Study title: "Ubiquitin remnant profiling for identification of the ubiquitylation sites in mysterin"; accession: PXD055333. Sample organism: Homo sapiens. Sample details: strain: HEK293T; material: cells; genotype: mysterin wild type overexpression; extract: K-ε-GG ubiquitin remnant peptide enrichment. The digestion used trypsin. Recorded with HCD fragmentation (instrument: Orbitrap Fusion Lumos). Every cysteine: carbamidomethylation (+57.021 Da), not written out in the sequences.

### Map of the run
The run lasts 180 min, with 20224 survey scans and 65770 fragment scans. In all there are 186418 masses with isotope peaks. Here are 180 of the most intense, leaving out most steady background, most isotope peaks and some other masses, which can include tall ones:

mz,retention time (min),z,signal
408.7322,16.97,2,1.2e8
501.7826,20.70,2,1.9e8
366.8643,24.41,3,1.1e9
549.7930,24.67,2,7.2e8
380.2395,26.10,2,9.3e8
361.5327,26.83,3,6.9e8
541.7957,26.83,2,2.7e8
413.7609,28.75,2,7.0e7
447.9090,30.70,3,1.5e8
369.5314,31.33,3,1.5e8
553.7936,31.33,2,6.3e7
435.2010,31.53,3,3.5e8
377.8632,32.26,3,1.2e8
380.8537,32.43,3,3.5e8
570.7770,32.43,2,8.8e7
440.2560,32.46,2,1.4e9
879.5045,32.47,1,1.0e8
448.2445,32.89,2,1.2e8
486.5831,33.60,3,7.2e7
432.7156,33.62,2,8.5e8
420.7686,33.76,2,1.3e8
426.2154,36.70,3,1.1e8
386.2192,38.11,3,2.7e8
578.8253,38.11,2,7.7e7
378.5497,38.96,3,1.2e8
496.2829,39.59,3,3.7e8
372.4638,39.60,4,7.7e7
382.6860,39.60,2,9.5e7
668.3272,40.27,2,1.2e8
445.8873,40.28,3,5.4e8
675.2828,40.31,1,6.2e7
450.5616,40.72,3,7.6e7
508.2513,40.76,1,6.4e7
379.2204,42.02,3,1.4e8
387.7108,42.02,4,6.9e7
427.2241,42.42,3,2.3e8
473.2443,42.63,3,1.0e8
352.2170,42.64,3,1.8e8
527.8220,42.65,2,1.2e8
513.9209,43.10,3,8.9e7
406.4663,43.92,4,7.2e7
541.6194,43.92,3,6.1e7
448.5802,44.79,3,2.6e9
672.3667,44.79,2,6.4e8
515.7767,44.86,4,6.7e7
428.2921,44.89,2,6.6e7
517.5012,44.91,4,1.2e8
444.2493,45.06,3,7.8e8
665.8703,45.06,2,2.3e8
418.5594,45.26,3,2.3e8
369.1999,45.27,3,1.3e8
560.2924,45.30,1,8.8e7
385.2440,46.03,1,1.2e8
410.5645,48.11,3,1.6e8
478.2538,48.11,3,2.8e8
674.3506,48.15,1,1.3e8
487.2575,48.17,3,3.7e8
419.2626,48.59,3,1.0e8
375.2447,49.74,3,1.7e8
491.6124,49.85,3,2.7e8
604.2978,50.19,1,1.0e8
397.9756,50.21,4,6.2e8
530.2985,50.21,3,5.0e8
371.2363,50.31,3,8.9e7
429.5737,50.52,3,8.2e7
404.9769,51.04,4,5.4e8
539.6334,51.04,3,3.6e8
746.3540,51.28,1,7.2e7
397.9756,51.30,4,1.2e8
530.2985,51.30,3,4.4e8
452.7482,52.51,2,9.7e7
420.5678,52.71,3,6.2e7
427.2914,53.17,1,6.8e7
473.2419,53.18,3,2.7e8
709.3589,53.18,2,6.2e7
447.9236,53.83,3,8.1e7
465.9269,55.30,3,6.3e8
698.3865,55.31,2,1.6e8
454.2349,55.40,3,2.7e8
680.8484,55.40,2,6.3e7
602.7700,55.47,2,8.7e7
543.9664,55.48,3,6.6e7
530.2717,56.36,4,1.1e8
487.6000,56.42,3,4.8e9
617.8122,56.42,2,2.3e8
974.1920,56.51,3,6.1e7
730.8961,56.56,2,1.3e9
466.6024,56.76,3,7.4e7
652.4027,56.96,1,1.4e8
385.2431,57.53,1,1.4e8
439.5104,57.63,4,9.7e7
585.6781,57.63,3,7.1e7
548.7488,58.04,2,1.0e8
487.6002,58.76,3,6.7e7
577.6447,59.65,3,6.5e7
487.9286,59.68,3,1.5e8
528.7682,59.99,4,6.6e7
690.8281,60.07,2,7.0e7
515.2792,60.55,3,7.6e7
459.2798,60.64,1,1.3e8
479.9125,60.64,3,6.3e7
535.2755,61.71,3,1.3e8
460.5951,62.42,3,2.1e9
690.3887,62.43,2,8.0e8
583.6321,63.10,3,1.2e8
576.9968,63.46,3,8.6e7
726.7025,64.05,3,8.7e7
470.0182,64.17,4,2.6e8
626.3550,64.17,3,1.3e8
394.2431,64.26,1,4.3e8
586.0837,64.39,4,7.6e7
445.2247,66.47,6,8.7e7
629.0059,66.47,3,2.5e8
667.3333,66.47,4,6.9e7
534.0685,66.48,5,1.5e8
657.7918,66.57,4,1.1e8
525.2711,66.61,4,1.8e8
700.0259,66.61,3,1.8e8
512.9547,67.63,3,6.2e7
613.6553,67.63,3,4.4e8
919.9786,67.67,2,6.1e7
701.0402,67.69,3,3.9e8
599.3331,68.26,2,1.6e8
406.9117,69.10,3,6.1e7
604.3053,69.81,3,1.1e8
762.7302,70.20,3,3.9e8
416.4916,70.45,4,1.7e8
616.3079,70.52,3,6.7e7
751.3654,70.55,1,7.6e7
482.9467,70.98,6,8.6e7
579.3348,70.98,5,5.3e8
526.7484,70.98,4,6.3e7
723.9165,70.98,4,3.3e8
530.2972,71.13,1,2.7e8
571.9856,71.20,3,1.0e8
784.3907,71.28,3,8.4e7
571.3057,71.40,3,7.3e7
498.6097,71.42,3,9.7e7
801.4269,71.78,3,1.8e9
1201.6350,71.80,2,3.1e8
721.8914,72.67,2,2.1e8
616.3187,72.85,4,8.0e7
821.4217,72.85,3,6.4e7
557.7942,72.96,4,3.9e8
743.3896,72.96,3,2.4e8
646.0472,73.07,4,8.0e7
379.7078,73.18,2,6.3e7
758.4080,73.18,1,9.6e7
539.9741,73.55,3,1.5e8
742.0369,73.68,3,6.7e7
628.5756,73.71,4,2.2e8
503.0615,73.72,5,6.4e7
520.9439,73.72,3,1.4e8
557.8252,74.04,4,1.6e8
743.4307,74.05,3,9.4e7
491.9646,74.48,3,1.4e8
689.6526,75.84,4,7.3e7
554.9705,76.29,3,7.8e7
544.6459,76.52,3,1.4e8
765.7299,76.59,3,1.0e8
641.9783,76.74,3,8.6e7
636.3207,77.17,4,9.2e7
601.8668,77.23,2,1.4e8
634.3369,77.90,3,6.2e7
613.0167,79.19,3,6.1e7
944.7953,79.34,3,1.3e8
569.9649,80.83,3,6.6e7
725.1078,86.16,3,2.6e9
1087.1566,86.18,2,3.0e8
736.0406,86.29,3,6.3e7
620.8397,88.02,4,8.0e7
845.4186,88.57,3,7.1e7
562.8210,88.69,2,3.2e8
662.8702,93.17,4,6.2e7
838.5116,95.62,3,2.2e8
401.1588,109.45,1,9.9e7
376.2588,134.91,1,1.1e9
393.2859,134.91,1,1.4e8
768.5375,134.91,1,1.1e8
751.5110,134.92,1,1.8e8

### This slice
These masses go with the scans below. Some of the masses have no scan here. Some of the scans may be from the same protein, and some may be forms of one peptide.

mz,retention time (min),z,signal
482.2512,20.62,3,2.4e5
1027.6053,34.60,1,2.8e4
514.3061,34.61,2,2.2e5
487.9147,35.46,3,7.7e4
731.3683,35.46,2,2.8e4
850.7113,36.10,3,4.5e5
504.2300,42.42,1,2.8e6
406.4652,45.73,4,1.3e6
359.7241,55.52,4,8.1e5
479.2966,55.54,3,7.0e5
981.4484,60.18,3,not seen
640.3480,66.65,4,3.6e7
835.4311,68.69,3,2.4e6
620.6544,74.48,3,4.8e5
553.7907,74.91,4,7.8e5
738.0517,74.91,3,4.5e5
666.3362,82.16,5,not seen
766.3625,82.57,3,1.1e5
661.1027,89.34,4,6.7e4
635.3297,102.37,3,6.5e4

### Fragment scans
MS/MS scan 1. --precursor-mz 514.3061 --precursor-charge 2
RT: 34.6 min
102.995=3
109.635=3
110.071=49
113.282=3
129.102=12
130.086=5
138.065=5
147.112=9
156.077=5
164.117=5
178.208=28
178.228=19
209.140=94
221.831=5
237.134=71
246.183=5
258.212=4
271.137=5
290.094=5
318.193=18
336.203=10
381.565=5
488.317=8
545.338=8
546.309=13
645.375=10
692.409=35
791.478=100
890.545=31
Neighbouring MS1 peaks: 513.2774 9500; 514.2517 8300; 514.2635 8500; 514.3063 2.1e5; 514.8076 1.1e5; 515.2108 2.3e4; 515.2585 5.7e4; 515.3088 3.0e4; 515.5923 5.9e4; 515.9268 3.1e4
Proposed sequence: HVVFGK(+114.04)VK [0.99]
From: Peptidyl-prolyl cis-trans isomerase A (PPIA, P62937)
Ions assigned: 110.071 -> imm(H), 129.102 -> y1-18, 130.086 -> y1-17, 147.112 -> y1, 209.140 -> a2, 237.134 -> b2, 246.183 -> y2, 318.193 -> b3-18, 336.203 -> b3, 488.317 -> y3, 545.338 -> y4, 692.409 -> y5, 791.478 -> y6, 890.545 -> y7

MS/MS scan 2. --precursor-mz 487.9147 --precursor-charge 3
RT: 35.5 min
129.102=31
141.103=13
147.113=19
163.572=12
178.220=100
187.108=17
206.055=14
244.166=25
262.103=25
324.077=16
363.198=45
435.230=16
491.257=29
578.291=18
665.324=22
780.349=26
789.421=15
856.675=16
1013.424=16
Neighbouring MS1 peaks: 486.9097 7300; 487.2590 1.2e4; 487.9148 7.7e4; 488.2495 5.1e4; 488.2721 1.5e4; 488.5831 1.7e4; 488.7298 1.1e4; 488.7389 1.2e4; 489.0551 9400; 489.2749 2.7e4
Proposed sequence: TPQLK(+114.04)DSSQTSR [0.90]
From: La-related protein 1 (LARP1, Q6PKG0)
Ions assigned: 363.198 -> y3, 491.257 -> y4, 578.291 -> y5, 665.324 -> y6, 780.349 -> y7

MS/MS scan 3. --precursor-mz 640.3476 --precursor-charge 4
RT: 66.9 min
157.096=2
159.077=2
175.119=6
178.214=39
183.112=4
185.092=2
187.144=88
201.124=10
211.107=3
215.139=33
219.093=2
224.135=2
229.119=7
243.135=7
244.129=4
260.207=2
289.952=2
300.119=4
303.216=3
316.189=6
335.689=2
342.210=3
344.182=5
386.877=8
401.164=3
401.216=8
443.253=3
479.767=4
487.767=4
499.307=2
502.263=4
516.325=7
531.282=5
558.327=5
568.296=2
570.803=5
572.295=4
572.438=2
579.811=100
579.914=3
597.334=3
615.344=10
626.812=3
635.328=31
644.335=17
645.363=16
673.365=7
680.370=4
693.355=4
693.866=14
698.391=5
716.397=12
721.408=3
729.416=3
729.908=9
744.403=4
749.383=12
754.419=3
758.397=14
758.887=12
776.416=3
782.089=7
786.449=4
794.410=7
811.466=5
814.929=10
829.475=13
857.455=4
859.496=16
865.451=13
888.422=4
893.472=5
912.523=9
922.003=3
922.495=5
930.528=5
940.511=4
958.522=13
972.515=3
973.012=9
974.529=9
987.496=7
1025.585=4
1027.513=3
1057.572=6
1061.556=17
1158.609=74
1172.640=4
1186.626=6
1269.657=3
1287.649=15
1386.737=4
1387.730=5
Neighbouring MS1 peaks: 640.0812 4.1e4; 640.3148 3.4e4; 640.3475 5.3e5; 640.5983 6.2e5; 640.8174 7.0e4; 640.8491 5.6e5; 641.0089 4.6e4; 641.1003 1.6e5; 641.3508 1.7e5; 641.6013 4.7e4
Proposed sequence: no confident match

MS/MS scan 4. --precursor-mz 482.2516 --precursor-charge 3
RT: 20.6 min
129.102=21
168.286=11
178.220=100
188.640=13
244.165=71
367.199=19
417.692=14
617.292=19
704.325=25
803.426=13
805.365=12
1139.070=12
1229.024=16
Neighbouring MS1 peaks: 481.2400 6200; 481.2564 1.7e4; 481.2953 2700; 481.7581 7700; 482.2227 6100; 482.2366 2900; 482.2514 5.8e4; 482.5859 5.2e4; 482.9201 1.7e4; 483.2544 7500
Proposed sequence: KEQIK(+114.04)SSGNDPK [0.60]; or K(+114.04)EQIKSSGNDPK [0.30]
From: DNA-dependent metalloprotease SPRTN (SPRTN, Q9H040)
Ions assigned (first sequence): 129.102 -> y1-18, 244.165 -> y2, 617.292 -> y6, 704.325 -> y7

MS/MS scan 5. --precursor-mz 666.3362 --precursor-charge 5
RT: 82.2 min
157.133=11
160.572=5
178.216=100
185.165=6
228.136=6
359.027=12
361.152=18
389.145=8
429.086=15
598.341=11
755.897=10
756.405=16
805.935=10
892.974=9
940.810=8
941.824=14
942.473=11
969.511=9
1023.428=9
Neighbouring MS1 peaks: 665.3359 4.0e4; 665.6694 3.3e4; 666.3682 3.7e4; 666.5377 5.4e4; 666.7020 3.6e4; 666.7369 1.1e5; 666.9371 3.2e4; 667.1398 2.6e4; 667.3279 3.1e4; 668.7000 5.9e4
Proposed sequence: unidentified

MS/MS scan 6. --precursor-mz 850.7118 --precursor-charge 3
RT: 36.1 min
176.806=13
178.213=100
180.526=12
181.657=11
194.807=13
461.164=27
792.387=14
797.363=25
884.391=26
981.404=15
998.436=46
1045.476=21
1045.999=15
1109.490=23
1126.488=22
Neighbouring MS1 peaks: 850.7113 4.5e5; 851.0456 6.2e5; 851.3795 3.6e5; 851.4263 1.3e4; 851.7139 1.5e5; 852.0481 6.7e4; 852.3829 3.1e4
Proposed sequence: SSGNDPK(+114.04)YSTTTAQNSSSSSSQSK [0.60]
From: DNA-dependent metalloprotease SPRTN (SPRTN, Q9H040), if the peptide is right
Ions assigned: 461.164 -> b5, 792.387 -> PK(+114.04)YSTT internal, 797.363 -> y8, 884.391 -> y9, 981.404 -> y10-17, 998.436 -> y10, 1045.476 -> y19^2, 1109.490 -> y11-17, 1126.488 -> y11

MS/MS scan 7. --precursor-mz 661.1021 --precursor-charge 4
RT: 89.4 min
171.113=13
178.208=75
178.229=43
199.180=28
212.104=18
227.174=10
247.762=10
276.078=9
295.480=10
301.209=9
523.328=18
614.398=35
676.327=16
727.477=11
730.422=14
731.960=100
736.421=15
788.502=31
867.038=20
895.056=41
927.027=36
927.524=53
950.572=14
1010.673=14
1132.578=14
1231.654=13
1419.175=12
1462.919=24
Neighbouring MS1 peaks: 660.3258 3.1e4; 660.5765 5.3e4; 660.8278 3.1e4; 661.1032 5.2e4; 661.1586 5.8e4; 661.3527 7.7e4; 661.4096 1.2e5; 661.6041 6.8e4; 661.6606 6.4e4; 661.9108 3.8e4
Proposed sequence: VAESCK(+114.04)PGAGLLLVETLLDEEKR [0.60]
From: Probable bifunctional dTTP/UTP pyrophosphatase/methyltransferase protein (ASMTL, O95671), if the peptide is right
Ions assigned: 171.113 -> b2, 676.327 -> y5, 927.027 -> y17^2, 927.524 -> y17^2 M+1, 1132.578 -> y9, 1231.654 -> y10

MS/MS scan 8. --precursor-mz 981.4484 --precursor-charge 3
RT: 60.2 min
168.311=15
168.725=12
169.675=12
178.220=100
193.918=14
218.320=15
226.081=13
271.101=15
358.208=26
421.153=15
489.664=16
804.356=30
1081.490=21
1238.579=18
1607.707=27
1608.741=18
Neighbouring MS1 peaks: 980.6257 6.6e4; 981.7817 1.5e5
Proposed sequence: NSSK(+114.04)VTESASVMPSQDVSGSEDTFPNK [0.60]
From: DNA-dependent metalloprotease SPRTN (SPRTN, Q9H040), if the peptide is right
Ions assigned: 271.101 -> b3-18, 358.208 -> y3, 804.356 -> y15^2, 1081.490 -> y10, 1607.707 -> y15

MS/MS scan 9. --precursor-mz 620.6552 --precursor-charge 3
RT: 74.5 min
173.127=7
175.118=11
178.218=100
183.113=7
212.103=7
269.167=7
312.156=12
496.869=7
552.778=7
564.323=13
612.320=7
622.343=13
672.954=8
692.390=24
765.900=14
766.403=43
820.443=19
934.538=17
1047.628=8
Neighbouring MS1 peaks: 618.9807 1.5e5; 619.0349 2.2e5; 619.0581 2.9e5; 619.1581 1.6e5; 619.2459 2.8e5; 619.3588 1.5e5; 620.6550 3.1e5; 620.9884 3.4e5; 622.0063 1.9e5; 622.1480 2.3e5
Proposed sequence: LSEPEEELLQQFK(+114.04)R [0.90]
From: Inner nuclear membrane protein Man1 (LEMD3, Q9Y2U8)
Ions assigned: 173.127 -> a2, 175.118 -> y1, 183.113 -> b2-18, 312.156 -> b3-18, 564.323 -> y3, 692.390 -> y4, 765.900 -> y11^2, 820.443 -> y5

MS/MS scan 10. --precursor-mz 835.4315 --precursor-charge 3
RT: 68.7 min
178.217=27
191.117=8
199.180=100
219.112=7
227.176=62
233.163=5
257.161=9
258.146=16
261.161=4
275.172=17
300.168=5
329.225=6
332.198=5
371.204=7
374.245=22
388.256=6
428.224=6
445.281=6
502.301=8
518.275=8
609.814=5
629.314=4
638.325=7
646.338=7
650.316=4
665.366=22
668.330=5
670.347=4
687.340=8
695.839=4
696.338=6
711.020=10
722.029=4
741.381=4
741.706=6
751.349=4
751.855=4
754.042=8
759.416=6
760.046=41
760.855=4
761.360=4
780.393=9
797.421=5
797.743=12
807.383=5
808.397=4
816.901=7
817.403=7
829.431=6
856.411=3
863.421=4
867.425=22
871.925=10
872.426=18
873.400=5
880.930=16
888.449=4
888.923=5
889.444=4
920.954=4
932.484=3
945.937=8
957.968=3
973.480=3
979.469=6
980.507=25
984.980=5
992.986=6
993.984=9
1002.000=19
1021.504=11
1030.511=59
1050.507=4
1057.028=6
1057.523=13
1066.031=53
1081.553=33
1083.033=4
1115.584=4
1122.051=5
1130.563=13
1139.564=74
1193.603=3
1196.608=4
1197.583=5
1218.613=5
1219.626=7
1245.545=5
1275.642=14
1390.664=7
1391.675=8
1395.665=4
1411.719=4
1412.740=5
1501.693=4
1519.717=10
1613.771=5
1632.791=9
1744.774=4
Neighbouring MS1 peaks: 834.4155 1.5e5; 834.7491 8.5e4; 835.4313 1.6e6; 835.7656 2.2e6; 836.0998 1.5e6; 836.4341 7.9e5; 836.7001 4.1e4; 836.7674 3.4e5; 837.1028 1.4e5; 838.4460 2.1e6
Proposed sequence: unidentified

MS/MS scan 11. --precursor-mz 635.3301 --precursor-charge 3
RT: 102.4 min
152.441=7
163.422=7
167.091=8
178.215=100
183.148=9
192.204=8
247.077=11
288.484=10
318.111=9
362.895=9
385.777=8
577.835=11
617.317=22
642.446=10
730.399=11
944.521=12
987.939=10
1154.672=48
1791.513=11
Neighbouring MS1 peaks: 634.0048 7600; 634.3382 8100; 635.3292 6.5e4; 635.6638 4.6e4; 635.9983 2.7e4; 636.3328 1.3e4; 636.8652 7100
Proposed sequence: MDADGFLPITLIASFHR [0.90]
From: La-related protein 1 (LARP1, Q6PKG0)
Ions assigned: 247.077 -> b2, 318.111 -> b3, 577.835 -> y10^2, 617.317 -> y5, 730.399 -> y6, 944.521 -> y8, 1154.672 -> y10

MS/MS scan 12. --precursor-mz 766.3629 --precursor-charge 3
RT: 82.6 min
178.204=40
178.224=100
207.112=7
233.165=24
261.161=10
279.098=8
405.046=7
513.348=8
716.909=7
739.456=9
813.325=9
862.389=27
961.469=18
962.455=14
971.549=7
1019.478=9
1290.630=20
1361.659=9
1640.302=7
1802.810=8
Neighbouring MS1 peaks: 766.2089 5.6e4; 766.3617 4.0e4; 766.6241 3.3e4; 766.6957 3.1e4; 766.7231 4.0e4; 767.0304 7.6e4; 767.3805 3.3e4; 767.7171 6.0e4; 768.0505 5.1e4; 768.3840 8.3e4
Proposed sequence: LFSFYDYASK(+114.04)VNEESLDR [0.90]
From: BRISC complex subunit Abraxas 2 (ABRAXAS2, Q15018)
Ions assigned: 233.165 -> a2, 261.161 -> b2, 862.389 -> y7, 961.469 -> y8, 1290.630 -> y10, 1361.659 -> y11, 1802.810 -> y14

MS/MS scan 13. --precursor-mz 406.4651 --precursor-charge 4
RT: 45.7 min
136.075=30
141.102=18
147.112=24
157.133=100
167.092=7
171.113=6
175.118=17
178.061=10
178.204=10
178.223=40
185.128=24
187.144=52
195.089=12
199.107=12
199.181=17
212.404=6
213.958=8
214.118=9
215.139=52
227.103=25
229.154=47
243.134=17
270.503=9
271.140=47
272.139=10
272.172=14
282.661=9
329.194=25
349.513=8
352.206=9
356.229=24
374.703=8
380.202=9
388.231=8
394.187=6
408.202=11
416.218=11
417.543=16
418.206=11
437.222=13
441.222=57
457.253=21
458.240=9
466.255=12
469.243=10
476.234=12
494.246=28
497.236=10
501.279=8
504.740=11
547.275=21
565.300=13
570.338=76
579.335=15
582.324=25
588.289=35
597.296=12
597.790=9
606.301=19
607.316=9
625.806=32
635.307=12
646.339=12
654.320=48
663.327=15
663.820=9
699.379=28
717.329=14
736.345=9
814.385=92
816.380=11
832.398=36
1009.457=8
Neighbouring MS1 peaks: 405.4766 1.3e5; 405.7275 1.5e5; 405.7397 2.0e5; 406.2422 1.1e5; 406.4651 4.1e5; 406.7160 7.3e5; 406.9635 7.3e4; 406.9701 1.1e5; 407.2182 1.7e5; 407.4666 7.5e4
Proposed sequence: unidentified

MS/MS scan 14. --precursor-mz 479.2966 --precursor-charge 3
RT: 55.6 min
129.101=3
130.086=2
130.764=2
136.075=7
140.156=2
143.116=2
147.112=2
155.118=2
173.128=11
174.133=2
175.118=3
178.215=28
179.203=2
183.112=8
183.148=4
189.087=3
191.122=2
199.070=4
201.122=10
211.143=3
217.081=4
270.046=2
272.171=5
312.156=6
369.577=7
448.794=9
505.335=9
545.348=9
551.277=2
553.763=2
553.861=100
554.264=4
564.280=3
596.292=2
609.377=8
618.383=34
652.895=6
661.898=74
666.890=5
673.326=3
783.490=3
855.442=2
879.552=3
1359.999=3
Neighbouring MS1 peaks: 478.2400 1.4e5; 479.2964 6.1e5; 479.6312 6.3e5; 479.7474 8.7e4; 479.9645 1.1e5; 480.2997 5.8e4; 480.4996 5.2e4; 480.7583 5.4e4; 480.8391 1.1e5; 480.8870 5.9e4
Proposed sequence: LSEPLLK(+114.04)LRPR [0.99]
From: DNA-dependent metalloprotease SPRTN (SPRTN, Q9H040)
Ions assigned: 173.128 -> a2, 174.133 -> a2 M+1, 175.118 -> y1, 183.112 -> b2-18, 183.148 -> PL-28 internal, 189.087 -> SE-28 internal, 199.070 -> SE-18 internal, 201.122 -> b2, 211.143 -> PL internal, 217.081 -> SE internal, 272.171 -> y2, 312.156 -> b3-18, 369.577 -> y8^3, 448.794 -> y6^2, 505.335 -> y7^2, 545.348 -> y8-17^2, 553.861 -> y8^2, 609.377 -> y9-18^2, 618.383 -> y9^2, 652.895 -> y10-18^2, 661.898 -> y10^2, 783.490 -> y5, 879.552 -> y6-17

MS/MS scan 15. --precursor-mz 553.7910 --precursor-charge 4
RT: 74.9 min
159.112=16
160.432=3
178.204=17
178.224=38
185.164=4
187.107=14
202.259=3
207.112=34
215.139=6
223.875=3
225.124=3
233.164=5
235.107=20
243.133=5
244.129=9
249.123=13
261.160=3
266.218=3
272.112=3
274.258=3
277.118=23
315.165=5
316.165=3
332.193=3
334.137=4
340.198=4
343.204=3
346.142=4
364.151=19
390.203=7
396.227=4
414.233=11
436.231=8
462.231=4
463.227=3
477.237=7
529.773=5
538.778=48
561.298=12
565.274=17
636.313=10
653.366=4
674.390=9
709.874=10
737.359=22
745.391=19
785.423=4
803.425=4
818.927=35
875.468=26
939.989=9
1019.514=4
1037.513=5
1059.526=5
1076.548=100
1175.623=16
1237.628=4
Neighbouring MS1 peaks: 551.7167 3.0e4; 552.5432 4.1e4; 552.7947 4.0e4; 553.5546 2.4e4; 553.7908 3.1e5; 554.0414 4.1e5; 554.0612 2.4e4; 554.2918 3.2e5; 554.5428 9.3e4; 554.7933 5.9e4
Proposed sequence: VSFELFADKVPK(+114.04)TAENFR [0.99]
From: Peptidyl-prolyl cis-trans isomerase A (PPIA, P62937)
Ions assigned: 159.112 -> a2, 187.107 -> b2, 207.112 -> SF-28 internal, 215.139 -> EL-28 internal, 225.124 -> EL-18 internal, 233.164 -> LF-28 internal, 235.107 -> SF internal, 243.133 -> EL internal, 244.129 -> DK internal, 249.123 -> FE-28 internal, 261.160 -> LF internal, 277.118 -> FE internal, 315.165 -> ADK internal, 316.165 -> b3-18, 340.198 -> PK(+114.04) internal, 346.142 -> SFE-18 internal, 364.151 -> SFE internal, 390.203 -> FEL internal, 414.233 -> ADKV internal, 436.231 -> y3, 477.237 -> SFEL internal, 529.773 -> y8-18^2, 538.778 -> y8^2, 565.274 -> y4, 636.313 -> y5, 709.874 -> y11^2, 737.359 -> y6, 745.391 -> y12^2, 818.927 -> y13^2, 875.468 -> y14^2, 939.989 -> y15^2, 1019.514 -> b17^2, 1059.526 -> y8-17, 1076.548 -> y8, 1175.623 -> y9

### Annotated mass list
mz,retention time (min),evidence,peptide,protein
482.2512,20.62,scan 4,KEQIK(+114.04)SSGNDPK (site uncertain),SPRTN
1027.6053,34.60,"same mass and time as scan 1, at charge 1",HVVFGK(+114.04)VK,PPIA
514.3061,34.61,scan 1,HVVFGK(+114.04)VK,PPIA
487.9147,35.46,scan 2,TPQLK(+114.04)DSSQTSR,LARP1
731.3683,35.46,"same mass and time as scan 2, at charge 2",TPQLK(+114.04)DSSQTSR,LARP1
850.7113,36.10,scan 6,SSGNDPK(+114.04)YSTTTAQNSSSSSSQSK (uncertain),"SPRTN, if the peptide is right"
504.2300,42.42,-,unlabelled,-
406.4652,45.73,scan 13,unlabelled,-
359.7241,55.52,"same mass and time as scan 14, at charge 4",LSEPLLK(+114.04)LRPR,SPRTN
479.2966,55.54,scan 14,LSEPLLK(+114.04)LRPR,SPRTN
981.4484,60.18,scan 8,NSSK(+114.04)VTESASVMPSQDVSGSEDTFPNK (uncertain),"SPRTN, if the peptide is right"
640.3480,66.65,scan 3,unlabelled,-
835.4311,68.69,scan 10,unlabelled,-
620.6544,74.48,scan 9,LSEPEEELLQQFK(+114.04)R,LEMD3
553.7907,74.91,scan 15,VSFELFADKVPK(+114.04)TAENFR,PPIA
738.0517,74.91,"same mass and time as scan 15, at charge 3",VSFELFADKVPK(+114.04)TAENFR,PPIA
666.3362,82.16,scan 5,unlabelled,-
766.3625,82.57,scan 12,LFSFYDYASK(+114.04)VNEESLDR,ABRAXAS2
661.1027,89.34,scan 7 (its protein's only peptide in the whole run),VAESCK(+114.04)PGAGLLLVETLLDEEKR (uncertain),"ASMTL, if the peptide is right (rests on one peptide)"
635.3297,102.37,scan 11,MDADGFLPITLIASFHR,LARP1

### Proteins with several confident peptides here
- Scans 1 and 15: 2 peptides of Peptidyl-prolyl cis-trans isomerase A (PPIA, P62937). These scans cover residues 20-37 and 126-133 of its 165 residues.
- Scans 2 and 11: 2 peptides of La-related protein 1 (LARP1, Q6PKG0). These scans cover residues 430-446 and 788-799 of its 1096 residues.
- Scans 4 and 14: 2 peptides of DNA-dependent metalloprotease SPRTN (SPRTN, Q9H040). These scans cover residues 92-102 and 424-435 of its 489 residues. Scans 6 and 8 may belong here too.